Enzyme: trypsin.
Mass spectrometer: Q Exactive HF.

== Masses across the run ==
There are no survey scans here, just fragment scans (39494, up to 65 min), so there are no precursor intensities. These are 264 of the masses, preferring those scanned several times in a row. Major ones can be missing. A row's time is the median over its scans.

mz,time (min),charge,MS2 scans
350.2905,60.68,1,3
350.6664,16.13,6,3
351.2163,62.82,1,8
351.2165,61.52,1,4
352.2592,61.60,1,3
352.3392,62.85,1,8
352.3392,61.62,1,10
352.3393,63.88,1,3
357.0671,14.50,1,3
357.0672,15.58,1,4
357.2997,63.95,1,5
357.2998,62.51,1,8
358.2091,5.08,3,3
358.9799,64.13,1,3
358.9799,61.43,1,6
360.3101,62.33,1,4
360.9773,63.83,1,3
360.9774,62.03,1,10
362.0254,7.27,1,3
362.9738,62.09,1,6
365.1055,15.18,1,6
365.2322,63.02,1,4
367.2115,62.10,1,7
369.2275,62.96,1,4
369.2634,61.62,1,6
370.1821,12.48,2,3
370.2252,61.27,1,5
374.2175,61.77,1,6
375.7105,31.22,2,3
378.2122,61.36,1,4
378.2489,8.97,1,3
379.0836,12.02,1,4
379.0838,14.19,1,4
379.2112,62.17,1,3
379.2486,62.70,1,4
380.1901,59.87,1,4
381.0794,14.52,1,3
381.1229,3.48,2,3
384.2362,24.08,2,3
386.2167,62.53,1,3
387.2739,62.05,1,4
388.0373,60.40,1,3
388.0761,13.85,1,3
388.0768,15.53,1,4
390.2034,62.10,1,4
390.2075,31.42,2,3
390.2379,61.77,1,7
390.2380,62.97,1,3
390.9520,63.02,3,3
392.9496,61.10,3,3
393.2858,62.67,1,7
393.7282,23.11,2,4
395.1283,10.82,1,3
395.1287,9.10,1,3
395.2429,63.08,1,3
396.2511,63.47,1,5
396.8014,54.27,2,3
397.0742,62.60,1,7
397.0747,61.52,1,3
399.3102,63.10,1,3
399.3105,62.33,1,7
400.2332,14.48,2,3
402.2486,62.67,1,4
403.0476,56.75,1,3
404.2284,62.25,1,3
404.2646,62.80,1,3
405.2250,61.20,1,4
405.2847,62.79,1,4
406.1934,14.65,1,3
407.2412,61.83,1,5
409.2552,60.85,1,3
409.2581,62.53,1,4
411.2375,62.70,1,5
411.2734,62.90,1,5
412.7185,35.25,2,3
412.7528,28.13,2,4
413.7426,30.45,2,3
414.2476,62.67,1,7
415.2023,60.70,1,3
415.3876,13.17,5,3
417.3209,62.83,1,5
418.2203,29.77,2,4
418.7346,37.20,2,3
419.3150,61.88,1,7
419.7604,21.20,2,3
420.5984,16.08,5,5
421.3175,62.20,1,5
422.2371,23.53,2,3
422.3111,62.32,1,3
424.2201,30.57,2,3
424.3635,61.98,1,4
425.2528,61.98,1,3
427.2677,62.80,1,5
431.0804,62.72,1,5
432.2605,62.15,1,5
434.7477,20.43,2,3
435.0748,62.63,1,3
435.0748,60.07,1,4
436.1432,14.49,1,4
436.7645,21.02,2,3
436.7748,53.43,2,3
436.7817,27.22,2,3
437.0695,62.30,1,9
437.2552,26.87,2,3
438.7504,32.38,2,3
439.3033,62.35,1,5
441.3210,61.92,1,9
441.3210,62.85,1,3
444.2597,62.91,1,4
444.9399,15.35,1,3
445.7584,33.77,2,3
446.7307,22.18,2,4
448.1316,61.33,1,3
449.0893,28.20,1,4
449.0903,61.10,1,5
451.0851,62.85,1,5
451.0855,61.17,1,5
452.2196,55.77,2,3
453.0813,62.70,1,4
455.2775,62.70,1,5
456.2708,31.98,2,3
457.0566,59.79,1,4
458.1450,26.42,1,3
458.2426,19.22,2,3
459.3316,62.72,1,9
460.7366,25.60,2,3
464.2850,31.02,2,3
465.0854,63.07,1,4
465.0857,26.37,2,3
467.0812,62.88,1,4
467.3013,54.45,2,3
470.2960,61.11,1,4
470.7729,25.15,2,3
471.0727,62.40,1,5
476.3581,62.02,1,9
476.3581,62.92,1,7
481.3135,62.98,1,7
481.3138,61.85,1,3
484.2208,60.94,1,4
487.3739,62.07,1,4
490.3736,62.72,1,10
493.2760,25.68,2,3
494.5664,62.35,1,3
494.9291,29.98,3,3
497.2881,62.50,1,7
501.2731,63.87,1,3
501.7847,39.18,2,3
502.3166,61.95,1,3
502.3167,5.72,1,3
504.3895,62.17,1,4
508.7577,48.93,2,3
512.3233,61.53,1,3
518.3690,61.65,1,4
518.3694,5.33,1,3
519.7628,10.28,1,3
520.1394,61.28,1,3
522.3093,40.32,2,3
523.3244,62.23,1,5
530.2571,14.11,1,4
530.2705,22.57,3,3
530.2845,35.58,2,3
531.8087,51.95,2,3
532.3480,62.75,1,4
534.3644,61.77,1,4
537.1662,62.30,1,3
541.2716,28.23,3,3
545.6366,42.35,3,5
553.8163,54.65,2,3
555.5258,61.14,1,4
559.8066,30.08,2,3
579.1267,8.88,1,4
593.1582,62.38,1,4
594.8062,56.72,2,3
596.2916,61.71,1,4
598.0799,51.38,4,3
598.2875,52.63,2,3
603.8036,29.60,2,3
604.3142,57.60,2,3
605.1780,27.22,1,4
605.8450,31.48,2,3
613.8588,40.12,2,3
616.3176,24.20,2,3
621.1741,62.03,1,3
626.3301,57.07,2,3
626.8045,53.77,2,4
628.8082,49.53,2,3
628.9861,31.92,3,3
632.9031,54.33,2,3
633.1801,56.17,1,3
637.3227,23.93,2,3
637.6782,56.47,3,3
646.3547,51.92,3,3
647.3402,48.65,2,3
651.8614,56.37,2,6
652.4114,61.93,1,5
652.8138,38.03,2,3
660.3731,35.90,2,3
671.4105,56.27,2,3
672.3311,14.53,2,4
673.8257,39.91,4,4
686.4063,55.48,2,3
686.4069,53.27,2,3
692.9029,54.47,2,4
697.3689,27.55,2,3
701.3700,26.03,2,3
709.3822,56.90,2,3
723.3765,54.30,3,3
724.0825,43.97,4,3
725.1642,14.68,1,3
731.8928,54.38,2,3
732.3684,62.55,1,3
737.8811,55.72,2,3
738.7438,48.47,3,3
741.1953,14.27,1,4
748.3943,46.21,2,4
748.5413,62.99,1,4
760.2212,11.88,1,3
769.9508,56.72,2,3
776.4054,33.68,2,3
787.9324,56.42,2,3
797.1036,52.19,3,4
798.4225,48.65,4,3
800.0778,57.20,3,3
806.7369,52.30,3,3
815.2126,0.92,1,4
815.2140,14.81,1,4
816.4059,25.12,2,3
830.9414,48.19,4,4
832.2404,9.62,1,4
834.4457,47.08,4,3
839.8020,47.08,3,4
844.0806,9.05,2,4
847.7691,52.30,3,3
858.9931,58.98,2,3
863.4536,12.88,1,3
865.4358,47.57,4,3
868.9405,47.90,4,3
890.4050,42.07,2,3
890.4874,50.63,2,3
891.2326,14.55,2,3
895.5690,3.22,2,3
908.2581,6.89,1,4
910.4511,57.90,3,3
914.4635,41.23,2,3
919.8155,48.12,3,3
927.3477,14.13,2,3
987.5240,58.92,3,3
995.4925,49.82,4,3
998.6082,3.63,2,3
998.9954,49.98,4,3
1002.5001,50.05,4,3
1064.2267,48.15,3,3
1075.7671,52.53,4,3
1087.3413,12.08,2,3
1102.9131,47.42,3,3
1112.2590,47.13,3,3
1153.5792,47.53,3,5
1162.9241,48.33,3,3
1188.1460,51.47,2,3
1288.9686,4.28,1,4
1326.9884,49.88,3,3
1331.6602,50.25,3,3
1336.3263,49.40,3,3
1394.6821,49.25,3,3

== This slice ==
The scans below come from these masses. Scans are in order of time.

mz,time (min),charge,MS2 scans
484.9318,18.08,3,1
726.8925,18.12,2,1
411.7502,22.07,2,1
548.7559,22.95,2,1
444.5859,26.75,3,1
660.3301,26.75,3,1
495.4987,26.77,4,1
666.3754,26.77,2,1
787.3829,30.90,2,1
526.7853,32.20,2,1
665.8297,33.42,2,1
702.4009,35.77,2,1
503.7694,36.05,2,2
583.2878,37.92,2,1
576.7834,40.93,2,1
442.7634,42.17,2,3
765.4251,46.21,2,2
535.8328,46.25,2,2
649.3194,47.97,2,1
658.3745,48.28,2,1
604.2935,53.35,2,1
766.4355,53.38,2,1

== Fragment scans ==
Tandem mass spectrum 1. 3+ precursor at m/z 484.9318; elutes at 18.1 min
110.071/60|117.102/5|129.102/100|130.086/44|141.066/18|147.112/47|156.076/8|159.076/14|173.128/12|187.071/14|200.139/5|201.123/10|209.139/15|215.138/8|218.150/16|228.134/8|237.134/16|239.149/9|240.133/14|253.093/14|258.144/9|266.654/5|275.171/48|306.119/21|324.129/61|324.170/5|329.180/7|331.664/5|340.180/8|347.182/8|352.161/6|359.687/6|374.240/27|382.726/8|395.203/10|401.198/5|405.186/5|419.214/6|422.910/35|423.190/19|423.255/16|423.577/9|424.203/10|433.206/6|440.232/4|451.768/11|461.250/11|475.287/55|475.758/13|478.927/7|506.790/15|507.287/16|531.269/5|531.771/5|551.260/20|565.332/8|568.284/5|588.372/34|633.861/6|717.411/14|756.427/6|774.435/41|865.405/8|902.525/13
Fragment assignments:
ion	m/z
y1	147.11
y2	218.15
y3	275.17
y4	374.24
y5	475.29
y6	588.37
y7	717.41
y8	774.44
y9	902.53
y9^2	451.77
y11^2	565.33
y12^2	633.86
y12^3	422.91
y13^3	461.25
b2	187.07
b3	324.13
b5	551.26
b6^2	340.18
b8^2	433.21
y1-H2O	129.10
y1-NH3	130.09
y2-H2O	200.14
y2-NH3	201.12
y3-NH3	258.14
y8-H2O	756.43
y10-H2O^2	506.79
y10-NH3^2	507.29
b3-H2O	306.12
b4-H2O	405.19
b6-NH3^2	331.66
b7-H2O^2	359.69
b8-H2O^2	424.20
b10-H2O^2	531.27
a2	159.08
prec-H2O^3	478.93
int(HV-CO)	209.14
int(IT)	215.14
int(VQ)	228.13
int(HV)	237.13
int(DH)	253.09
int(TVGA)	329.18
int(DHV)	352.16
imm H	110.07
b10-H2O^2 iso1	531.77
Putative IDs: {"ADHVQKGEITVGAK": "secure, 99%"}

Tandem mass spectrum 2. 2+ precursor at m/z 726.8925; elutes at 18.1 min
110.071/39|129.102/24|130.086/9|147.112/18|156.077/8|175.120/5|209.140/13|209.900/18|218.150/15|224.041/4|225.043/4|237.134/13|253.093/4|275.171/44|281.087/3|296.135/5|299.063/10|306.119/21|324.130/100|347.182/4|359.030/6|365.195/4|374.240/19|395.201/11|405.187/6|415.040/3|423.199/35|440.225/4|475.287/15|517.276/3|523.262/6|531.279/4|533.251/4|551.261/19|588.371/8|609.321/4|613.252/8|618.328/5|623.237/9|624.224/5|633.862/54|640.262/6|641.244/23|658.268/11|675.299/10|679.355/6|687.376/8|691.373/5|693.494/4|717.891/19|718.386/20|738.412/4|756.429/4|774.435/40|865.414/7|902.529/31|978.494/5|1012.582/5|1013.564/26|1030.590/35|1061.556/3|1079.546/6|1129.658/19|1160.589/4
Same neutral mass as scan 1, at another charge and at about the same time. Shared peaks include scan 1's y2, y3, y4, y5, y6, y8, y9 and y12^2.
Fragment assignments:
ion	m/z
y1	147.11
y2	218.15
y3	275.17
y4	374.24
y5	475.29
y6	588.37
y8	774.44
y9	902.53
y10	1030.59
y11	1129.66
y12^2	633.86
y13^2	691.37
b3	324.13
b4	423.20
b5	551.26
b6	679.36
b8	865.41
b9	978.49
b10	1079.55
b12^2	618.33
y1-H2O	129.10
y1-NH3	130.09
y8-H2O	756.43
y10-H2O	1012.58
y10-NH3	1013.56
b3-H2O	306.12
b4-H2O	405.19
b5-H2O	533.25
b12-H2O^2	609.32
a3	296.14
a4	395.20
a5	523.26
prec-H2O^2	717.89
prec-NH3^2	718.39
int(HV-CO)	209.14
int(HV)	237.13
int(DH)	253.09
int(HVQ)	365.20
imm H	110.07
Putative IDs: {"ADHVQKGEITVGAK": "secure, 99%"}

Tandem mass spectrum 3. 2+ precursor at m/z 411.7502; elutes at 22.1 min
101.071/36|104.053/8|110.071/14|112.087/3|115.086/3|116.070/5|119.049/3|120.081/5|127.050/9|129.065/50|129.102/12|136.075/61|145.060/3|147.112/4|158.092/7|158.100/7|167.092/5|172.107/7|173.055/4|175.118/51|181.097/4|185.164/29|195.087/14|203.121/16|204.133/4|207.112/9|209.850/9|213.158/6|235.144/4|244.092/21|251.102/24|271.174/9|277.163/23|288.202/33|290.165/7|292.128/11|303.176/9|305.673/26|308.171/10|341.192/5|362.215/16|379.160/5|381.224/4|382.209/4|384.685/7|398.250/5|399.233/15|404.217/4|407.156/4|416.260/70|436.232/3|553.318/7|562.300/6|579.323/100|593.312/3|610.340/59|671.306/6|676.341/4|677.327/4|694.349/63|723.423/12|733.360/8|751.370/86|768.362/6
Fragment assignments:
ion	m/z
y1	175.12
y2	303.18
y3	416.26
y4	553.32
y4^2	277.16
y5	610.34
y5^2	305.67
y6	723.42
y6^2	362.22
b2	213.16
y1-NH3	158.09
y3-H2O	398.25
y3-NH3	399.23
y5-NH3	593.31
a2	185.16
int(LGH)	308.17
imm Q	101.07
imm H	110.07
imm R-NH3	112.09
Putative IDs: {"VLGHIQR": "secure, 99%"}
Probably co-isolated: AGDYQLR [z=2] - b2 129.07, b3 244.09, y2 288.20, b4 407.16, y4 579.32, y5 694.35, y6 751.37

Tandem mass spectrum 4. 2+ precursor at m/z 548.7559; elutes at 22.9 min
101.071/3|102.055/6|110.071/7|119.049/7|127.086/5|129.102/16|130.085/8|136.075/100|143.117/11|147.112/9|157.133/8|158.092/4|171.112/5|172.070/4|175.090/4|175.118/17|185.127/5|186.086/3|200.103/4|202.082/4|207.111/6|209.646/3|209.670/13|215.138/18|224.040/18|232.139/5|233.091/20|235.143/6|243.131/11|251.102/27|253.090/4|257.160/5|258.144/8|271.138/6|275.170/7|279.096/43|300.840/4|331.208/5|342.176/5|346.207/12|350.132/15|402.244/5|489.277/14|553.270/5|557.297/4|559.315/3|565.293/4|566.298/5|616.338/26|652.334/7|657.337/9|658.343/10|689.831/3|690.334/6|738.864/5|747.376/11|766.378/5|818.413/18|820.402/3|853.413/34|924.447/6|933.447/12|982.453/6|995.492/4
Fragment assignments:
ion	m/z
y1	147.11
y2	275.17
y3	346.21
y5	559.32
y6	616.34
y7	747.38
y8	818.41
y9	933.45
b2	279.10
b3	350.13
y1-H2O	129.10
y1-NH3	130.09
y2-H2O	257.16
y2-NH3	258.14
a2	251.10
int(VA-CO)	143.12
int(VA)	171.11
int(GN)	172.07
int(AQ)	200.10
int(GNV)	271.14
int(GNVA)	342.18
imm Q	101.07
imm Y	136.08
Putative IDs: {"YDAMGNVAQK": "secure, 99%"}

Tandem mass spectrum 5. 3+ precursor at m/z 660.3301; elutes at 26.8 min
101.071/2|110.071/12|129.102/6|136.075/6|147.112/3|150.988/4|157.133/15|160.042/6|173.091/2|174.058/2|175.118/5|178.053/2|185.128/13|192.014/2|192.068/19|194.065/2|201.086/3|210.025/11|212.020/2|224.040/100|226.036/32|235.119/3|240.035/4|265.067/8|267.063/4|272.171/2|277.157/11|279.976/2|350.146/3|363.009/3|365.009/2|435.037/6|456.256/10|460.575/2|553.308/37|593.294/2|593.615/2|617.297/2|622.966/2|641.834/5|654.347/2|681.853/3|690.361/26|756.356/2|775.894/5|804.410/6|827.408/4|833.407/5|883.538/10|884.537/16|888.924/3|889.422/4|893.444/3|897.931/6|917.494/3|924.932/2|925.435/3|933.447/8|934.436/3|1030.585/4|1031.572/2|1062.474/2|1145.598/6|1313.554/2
Fragment assignments:
ion	m/z
y1	175.12
y2	272.17
y4	456.26
y5	553.31
y5^2	277.16
y6	690.36
y7	804.41
y8	917.49
y9	1030.59
y10	1145.60
y11^2	641.83
y14^2	775.89
y15^2	833.41
y16^2	897.93
y17^2	933.45
b2	185.13
b10	1062.47
y12-NH3^2	681.85
y16-H2O^2	888.92
y16-NH3^2	889.42
y17-NH3^2	924.93
a2	157.13
int(PHD)	350.15
imm H	110.07
y17-NH3^2 iso1	925.44
Putative IDs: {"IAEDGNPHDLINHPPSPR": "secure, 99%"}

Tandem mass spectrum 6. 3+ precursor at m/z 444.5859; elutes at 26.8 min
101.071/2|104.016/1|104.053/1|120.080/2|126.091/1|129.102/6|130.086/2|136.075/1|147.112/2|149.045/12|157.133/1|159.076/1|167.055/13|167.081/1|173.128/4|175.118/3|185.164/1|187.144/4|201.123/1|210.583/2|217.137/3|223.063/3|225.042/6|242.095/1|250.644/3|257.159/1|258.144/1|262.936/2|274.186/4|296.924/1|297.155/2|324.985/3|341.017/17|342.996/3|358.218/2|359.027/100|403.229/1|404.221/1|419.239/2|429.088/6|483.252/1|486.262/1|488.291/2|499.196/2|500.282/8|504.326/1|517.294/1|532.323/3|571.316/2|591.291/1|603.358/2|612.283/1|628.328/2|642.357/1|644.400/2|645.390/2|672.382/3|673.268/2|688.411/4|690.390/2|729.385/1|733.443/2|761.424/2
Fragment assignments:
ion	m/z
y1	175.12
y2	274.19
y3	403.23
y4	500.28
y4^2	250.64
y5	571.32
y6	642.36
y7	729.39
b3	419.24
b4	532.32
b5	603.36
b6	690.39
b7	761.42
y2-NH3	257.16
y4-NH3	483.25
b2-NH3^2	120.08
b6-H2O	672.38
a4	504.33
imm Y	136.08
Putative IDs: {"RVYLASAAPEVR": "secure, 99%"}

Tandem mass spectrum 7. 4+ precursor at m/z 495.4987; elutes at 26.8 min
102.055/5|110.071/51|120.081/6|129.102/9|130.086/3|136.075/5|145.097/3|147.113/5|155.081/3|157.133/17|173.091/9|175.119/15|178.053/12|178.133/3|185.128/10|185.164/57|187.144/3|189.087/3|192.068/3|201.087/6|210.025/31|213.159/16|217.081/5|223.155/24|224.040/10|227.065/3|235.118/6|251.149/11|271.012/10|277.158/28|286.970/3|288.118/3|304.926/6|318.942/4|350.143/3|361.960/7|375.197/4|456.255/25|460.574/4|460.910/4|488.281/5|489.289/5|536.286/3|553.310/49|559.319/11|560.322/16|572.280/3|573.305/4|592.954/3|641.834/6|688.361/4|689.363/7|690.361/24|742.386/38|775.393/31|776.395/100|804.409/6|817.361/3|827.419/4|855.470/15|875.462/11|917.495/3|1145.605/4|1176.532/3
The same neutral mass as scan 5, in a different charge state and at about the same time. The peaks in common include scan 5's y4, y5, y5^2, y6, y7, y8, y10 and y11^2.
Fragment assignments:
ion	m/z
y1	175.12
y4	456.26
y5	553.31
y5^2	277.16
y6	690.36
y7	804.41
y8	917.50
y10	1145.61
y10^2	573.31
y11^2	641.83
y12^3	460.57
b2	185.13
y5-NH3	536.29
a2	157.13
int(PHD)	350.14
imm E	102.06
imm H	110.07
y12^3 iso1	460.91
Putative IDs: {"IAEDGNPHDLINHPPSPR": "secure, 99%"}
Probably co-isolated: LVSEALAER [z=2] - b2 213.16, y3 375.20, y4 488.28, y5 559.32, y6 688.36, y7 775.39

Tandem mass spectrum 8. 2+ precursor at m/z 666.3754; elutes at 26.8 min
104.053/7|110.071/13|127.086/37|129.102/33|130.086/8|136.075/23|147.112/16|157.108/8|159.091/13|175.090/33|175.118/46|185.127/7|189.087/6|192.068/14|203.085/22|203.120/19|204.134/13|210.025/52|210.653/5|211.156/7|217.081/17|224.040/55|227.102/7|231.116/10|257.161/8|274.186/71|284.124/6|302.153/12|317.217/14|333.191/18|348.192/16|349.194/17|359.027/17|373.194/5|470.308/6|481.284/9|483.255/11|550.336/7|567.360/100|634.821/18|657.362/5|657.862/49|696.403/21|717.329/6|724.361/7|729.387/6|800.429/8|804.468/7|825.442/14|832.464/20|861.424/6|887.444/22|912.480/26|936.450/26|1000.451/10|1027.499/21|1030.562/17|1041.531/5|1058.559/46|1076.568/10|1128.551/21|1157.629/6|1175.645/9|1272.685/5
The same neutral mass as scan 6, at another charge and at about the same time. Recurring here: that scan's y1, y2 and y7.
Fragment assignments:
ion	m/z
y1	175.12
y2	274.19
y7	729.39
y8	800.43
y10	1076.57
y11	1175.65
b8	832.46
b10	1058.56
b11	1157.63
y1-H2O	157.11
y2-NH3	257.16
y4-NH3	483.26
b10-NH3	1041.53
a8	804.47
a10	1030.56
prec-H2O^2	657.36
prec-NH3^2	657.86
int(YLA)	348.19
imm Y	136.08
Putative IDs: {"RVYLASAAPEVR": "secure, 99%"}

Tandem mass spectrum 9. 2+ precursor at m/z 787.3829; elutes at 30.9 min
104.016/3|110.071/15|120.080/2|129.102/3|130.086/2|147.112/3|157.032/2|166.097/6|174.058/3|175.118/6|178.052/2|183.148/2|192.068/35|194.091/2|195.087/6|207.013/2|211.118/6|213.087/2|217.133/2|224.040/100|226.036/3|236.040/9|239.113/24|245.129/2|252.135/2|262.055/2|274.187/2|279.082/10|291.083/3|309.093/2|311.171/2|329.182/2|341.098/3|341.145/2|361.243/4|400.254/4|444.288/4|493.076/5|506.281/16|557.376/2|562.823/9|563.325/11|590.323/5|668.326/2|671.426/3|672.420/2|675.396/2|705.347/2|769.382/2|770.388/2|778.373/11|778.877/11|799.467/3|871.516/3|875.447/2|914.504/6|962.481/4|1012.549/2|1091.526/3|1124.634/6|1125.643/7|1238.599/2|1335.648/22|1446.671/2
Fragment assignments:
ion	m/z
y1	175.12
y6	590.32
y7	705.35
y9	875.45
y10	962.48
y11	1091.53
y12	1238.60
y13	1335.65
y13^2	668.33
b2	239.11
a2	211.12
prec-H2O^2	778.37
int(VGTA)	329.18
imm H	110.07
imm F	120.08
prec-H2O^2 iso1	778.88
Putative IDs: {"HTPFESGIDSVGTAR": "secure, 99%"}

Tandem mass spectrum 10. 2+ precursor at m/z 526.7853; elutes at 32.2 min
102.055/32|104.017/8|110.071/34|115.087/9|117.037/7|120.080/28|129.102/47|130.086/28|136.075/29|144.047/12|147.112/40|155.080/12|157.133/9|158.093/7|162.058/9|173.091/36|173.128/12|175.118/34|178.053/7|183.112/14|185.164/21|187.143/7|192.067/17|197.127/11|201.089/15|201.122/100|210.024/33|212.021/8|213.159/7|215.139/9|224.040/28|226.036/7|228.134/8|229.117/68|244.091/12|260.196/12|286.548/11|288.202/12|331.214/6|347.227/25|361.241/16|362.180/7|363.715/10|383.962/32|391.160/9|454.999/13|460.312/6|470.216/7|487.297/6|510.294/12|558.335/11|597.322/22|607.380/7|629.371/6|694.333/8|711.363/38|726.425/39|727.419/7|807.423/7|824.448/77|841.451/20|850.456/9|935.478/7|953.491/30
Fragment assignments:
ion	m/z
y1	147.11
y2	260.20
y3	347.23
y4	510.29
y5	597.32
y6	711.36
y7	824.45
y8	953.49
b2	229.12
y1-H2O	129.10
y1-NH3	130.09
y6-NH3	694.33
y7-NH3	807.42
y8-H2O	935.48
a2	201.12
int(LN)	228.13
imm E	102.06
imm Y	136.08
Putative IDs: {"VELNSYSLK": "secure, 99%"}

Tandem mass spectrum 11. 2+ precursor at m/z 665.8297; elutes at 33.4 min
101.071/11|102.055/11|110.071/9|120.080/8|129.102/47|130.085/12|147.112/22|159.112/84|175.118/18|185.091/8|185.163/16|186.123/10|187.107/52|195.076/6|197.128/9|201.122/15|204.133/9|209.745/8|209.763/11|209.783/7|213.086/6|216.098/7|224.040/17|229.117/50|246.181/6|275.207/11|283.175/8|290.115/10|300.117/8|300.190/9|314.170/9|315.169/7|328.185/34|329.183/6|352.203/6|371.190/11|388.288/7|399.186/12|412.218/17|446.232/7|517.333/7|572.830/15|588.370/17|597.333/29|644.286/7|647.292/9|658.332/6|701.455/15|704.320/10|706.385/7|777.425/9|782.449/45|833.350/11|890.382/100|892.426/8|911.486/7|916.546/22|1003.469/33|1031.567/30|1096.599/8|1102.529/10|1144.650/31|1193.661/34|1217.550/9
Fragment assignments:
ion	m/z
y1	175.12
y4	446.23
y6	704.32
y7	833.35
y8	890.38
y9	1003.47
y10	1102.53
y11	1217.55
b2	229.12
b3	328.19
a2	201.12
a3	300.19
imm E	102.06
Putative IDs: {"IDVIGEEEAAER": "secure, 99%"}
Probably co-isolated: SVLDSQLAEIKK [z=2] - y1 147.11, b2 187.11, y2 275.21, y3 388.29, y4 517.33, y5 588.37, y6 701.46, y8 916.55, y9 1031.57, y10 1144.65

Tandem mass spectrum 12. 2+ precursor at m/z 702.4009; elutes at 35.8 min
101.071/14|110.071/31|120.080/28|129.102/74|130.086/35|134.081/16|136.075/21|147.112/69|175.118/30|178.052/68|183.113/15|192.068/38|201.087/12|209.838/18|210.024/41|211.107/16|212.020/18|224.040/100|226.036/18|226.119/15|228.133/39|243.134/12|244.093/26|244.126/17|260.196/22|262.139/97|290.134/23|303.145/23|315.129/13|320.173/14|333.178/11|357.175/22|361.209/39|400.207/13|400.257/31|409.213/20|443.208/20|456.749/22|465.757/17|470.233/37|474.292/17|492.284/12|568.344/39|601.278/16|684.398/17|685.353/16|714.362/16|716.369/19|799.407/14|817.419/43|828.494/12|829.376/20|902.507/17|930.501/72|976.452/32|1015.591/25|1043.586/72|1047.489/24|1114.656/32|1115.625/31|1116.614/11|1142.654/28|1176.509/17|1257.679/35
Fragment assignments:
ion	m/z
y1	147.11
y2	262.14
y3	361.21
y4	474.29
b2	320.17
b6	716.37
b7	817.42
b7^2	409.21
b8	930.50
b8^2	465.76
b9	1043.59
b10	1142.65
b11	1257.68
y1-H2O	129.10
y1-NH3	130.09
y2-H2O	244.13
b2-NH3	303.15
b7-H2O	799.41
b7-H2O^2	400.21
b8-H2O^2	456.75
a8	902.51
a9	1015.59
a10	1114.66
imm Y	136.08
Putative IDs: {"YRVPAETLLVDK": "secure, 99%"}
Probably co-isolated: INEAFDLMHEGK [z=2] - b2 228.13, y3 333.18, b3 357.18, y4 470.23, y5 601.28, y6 714.36, y8 976.45, y9 1047.49

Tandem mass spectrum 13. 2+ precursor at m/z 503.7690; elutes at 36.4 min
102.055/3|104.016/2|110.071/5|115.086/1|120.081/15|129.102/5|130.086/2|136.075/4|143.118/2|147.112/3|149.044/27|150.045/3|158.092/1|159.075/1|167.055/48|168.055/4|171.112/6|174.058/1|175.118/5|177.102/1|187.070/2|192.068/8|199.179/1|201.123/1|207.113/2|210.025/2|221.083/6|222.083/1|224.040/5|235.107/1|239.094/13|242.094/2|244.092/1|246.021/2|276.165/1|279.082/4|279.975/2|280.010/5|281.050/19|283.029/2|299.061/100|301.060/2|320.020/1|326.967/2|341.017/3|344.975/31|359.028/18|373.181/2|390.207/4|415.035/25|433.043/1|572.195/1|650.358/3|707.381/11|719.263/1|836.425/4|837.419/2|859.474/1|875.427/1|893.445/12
Fragment assignments:
ion	m/z
y1	175.12
y2	276.17
y3	390.21
y5	650.36
y6	707.38
y7	836.43
y8	893.45
b2	171.11
y1-NH3	158.09
y3-NH3	373.18
y8-H2O	875.43
a2	143.12
imm E	102.06
imm F	120.08
Putative IDs: {"LGEGFLNTR": "probable, 90%"}

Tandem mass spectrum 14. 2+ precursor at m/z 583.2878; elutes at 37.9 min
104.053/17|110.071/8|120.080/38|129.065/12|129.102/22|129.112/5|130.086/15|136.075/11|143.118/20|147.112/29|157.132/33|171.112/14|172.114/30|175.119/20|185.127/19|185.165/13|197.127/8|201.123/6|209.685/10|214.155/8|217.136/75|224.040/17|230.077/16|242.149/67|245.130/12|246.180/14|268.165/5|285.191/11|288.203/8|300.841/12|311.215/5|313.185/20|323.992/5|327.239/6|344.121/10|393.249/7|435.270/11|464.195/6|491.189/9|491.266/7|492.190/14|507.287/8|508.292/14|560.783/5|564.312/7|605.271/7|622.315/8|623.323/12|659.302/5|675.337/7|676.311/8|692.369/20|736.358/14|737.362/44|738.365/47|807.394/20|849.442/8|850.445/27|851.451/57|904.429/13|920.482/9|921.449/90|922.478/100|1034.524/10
Fragment assignments:
ion	m/z
y1	175.12
y2	288.20
y3	435.27
y4	564.31
y5	692.37
y6	807.39
y8	1034.52
b2	245.13
a2	217.14
imm M	104.05
imm F	120.08
imm R	129.11
Putative IDs: {"MLNDQEFLR": "secure, 99%"}

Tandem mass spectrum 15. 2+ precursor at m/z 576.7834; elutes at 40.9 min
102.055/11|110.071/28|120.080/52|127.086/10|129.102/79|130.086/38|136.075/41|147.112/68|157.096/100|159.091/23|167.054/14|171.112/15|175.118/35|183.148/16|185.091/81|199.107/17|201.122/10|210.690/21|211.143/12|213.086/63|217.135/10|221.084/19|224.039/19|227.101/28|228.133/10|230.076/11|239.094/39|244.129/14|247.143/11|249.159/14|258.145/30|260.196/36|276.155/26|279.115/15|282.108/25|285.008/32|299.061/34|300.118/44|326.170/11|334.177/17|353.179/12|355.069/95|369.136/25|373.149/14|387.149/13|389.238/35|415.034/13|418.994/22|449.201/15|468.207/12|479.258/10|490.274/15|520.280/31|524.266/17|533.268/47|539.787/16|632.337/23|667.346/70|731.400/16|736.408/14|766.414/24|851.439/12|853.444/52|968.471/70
Fragment assignments:
ion	m/z
y1	147.11
y2	276.16
y3	389.24
y4	520.28
y5	667.35
y5^2	334.18
y6	766.41
y7	853.44
y8	968.47
y9^2	533.27
b2	185.09
b3	300.12
b4	387.15
y1-H2O	129.10
y1-NH3	130.09
y2-H2O	258.15
y9-H2O^2	524.27
b3-H2O	282.11
b4-H2O	369.14
b5-H2O	468.21
a2	157.10
int(PD)	213.09
int(VF)	247.14
int(FM)	279.12
int(DSVF)	449.20
imm E	102.06
imm F	120.08
Putative IDs: {"SPDSVFMLEK": "secure, 99%"}

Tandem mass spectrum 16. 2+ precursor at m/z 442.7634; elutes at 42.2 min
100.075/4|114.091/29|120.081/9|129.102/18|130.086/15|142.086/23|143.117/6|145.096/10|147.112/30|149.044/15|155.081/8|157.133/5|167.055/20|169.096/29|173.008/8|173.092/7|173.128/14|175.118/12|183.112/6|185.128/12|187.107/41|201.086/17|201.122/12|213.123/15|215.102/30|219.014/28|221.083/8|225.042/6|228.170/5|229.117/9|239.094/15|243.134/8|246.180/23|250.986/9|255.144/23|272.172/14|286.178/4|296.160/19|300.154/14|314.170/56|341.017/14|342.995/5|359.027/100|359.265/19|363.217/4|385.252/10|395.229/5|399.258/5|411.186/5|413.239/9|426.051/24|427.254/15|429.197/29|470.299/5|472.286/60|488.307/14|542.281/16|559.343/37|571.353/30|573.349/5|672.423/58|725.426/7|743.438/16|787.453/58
Fragment assignments:
ion	m/z
y1	175.12
y2	272.17
y4	472.29
b2	185.13
b4	413.24
y2-NH3	255.14
b4-H2O	395.23
a2	157.13
Putative IDs: {"IAVELSPR": "outside chance, 35%", "IAEVLSPR": "outside chance, 10%"}

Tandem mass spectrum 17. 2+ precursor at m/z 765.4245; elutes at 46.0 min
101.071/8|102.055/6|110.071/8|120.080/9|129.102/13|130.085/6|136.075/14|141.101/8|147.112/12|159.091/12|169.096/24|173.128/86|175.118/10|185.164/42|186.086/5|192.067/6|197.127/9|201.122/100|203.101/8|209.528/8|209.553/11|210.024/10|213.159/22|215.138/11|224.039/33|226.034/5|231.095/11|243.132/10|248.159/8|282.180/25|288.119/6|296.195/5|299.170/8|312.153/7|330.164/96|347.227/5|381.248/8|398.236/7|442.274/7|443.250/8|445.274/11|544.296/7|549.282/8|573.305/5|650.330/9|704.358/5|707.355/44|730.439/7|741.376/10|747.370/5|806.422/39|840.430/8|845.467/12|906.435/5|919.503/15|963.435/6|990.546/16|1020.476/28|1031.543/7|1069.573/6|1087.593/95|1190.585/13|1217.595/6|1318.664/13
Fragment assignments:
ion	m/z
y1	147.11
y2	248.16
y3	347.23
y5	549.28
y6	650.33
y7	707.36
y8	806.42
y9	919.50
y10	990.55
y11	1087.59
y11^2	544.30
b2	201.12
b3	330.16
b4	443.25
y1-H2O	129.10
y1-NH3	130.09
y11-H2O	1069.57
b3-H2O	312.15
a2	173.13
int(PA-CO)	141.10
int(PA)	169.10
int(IV-CO)	185.16
int(IV)	213.16
int(LE-CO)	215.14
int(LE)	243.13
int(LPA)	282.18
int(PAIV)	381.25
imm E	102.06
Putative IDs: {"SLELPAIVGTSDVTK": "secure, 99%"}

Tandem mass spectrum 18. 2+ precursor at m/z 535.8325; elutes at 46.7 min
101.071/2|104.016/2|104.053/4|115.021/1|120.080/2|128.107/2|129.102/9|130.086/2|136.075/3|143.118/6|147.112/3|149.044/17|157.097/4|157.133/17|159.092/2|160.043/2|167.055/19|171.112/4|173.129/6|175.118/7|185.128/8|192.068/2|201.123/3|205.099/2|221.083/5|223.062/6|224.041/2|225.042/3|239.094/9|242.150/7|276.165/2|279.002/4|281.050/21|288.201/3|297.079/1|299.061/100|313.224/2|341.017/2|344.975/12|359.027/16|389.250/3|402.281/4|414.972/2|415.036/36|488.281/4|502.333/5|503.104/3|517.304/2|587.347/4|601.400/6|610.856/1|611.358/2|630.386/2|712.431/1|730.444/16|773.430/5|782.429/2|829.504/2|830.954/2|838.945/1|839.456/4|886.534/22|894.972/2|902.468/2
Fragment assignments:
ion	m/z
y1	175.12
y2	276.17
y3	389.25
y4	502.33
y5	601.40
y6	730.44
y7	829.50
y8	886.53
b2	185.13
b3	242.15
y6-H2O	712.43
a2	157.13
Putative IDs: {"ALGVEVLLTR": "secure, 99%"}
Probably co-isolated: GLEWVAEIR [z=2] - b2 171.11, y2 288.20, y4 488.28, y5 587.35, y6 773.43, y7 902.47

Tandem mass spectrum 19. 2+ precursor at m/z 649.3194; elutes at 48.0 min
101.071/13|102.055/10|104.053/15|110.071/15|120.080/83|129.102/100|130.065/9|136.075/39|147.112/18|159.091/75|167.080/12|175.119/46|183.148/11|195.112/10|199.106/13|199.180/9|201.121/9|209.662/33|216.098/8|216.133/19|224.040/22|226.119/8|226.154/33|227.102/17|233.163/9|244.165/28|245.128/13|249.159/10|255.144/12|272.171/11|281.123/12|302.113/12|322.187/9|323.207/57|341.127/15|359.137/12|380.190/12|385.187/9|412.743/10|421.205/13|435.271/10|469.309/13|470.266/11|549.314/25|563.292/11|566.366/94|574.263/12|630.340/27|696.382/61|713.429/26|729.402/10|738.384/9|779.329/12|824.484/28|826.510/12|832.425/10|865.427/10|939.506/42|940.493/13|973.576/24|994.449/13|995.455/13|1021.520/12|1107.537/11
Fragment assignments:
ion	m/z
y1	175.12
y2	322.19
y3	435.27
y4	549.31
y5	696.38
y6	824.48
y6^2	412.74
y7	939.51
y8^2	563.29
b3	359.14
b3-H2O	341.13
imm F	120.08
imm W	159.09
Putative IDs: {"GDWDKFNLFR": "secure, 99%"}

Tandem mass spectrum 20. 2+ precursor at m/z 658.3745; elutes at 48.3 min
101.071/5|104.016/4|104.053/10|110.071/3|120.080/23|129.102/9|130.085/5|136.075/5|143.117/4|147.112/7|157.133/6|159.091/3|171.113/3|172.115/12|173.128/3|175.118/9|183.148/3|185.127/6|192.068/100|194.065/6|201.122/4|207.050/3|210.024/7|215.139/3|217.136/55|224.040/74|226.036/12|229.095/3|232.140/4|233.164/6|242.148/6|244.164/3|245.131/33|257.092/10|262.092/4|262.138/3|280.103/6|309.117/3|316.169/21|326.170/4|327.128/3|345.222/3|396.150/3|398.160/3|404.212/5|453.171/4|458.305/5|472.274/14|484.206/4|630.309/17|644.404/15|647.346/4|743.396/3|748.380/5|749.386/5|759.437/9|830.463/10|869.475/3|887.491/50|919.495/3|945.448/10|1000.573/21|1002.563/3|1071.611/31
Fragment assignments:
ion	m/z
y1	175.12
y2	232.14
y3	345.22
y4	458.31
y6	644.40
y7	759.44
y8	830.46
y9	887.49
y10	1000.57
y11	1071.61
b2	245.13
b3	316.17
y9-H2O	869.48
a2	217.14
int(ALG)	242.15
imm M	104.05
Putative IDs: {"MIALGADSVLLGR": "secure, 99%"}

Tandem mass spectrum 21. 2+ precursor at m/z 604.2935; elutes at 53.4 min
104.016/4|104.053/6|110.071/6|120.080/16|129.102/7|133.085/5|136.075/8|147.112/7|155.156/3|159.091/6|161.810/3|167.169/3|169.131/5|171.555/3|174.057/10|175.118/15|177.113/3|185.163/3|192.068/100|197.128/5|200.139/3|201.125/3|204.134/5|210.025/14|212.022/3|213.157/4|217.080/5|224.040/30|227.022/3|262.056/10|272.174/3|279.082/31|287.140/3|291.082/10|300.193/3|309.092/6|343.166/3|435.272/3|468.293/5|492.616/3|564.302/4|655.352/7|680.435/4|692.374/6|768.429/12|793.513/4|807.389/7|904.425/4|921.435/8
Relative to scan 14, this peptide measures about 42.01 Da heavier. Shared peaks include that scan's y1, y3, y4, y5 and y6. Shifted by that mass: scan 14's b2 to 287.14.
Fragment assignments:
ion	m/z
y1	175.12
y3	435.27
y4	564.30
y5	692.37
y6	807.39
y7	921.44
b1	174.06
b2	287.14
y7-NH3	904.43
imm M	104.05
imm F	120.08
Putative IDs: {"[Acetyl]-MLNDQEFLR": "secure, 99%"}

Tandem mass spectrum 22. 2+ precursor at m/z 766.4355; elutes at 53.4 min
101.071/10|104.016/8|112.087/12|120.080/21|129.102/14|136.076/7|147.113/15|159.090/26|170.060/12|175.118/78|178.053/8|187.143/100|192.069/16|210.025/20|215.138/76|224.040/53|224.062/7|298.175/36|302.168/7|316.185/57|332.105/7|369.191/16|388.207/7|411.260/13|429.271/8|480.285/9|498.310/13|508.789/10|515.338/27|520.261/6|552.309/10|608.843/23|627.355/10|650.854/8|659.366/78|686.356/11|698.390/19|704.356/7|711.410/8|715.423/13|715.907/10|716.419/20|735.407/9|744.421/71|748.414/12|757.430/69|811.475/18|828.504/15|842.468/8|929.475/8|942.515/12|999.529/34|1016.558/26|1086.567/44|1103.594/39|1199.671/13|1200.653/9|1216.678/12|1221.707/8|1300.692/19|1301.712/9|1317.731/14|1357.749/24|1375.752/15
Fragment assignments:
ion	m/z
y1	175.12
y4	515.34
y6	715.42
y7	828.50
y9	1016.56
y9^2	508.79
y10	1103.59
y10^2	552.31
y11	1216.68
y11^2	608.84
y12	1317.73
y12^2	659.37
y13^2	715.91
b2	215.14
b3	316.19
b4	429.27
b7	704.36
b13	1357.75
y4-NH3	498.31
y5-NH3	627.36
y6-NH3	698.39
y7-NH3	811.48
y8-NH3	942.52
y10-NH3	1086.57
y11-NH3	1199.67
y12-NH3	1300.69
y12-NH3^2	650.85
b3-H2O	298.18
b4-H2O	411.26
b7-H2O	686.36
b10-H2O	999.53
a2	187.14
prec-H2O^2	757.43
int(TLS)	302.17
imm R-NH3	112.09
Putative IDs: {"TLTLSGMLAEAIRR": "secure, 99%"}

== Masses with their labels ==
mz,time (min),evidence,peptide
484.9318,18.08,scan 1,ADHVQKGEITVGAK
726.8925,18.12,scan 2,ADHVQKGEITVGAK
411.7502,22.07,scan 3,VLGHIQR
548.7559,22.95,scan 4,YDAMGNVAQK
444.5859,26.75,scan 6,RVYLASAAPEVR
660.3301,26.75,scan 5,IAEDGNPHDLINHPPSPR
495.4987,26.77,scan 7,IAEDGNPHDLINHPPSPR
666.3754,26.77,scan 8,RVYLASAAPEVR
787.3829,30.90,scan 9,HTPFESGIDSVGTAR
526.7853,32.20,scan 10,VELNSYSLK
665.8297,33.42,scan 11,IDVIGEEEAAER
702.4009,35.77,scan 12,YRVPAETLLVDK
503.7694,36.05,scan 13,LGEGFLNTR
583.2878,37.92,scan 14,MLNDQEFLR
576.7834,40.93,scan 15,SPDSVFMLEK
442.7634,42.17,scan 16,IAVELSPR (only a guess)
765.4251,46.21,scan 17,SLELPAIVGTSDVTK
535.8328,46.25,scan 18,ALGVEVLLTR
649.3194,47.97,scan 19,GDWDKFNLFR
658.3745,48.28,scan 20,MIALGADSVLLGR
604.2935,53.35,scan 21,[Acetyl]-MLNDQEFLR
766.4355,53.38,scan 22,TLTLSGMLAEAIRR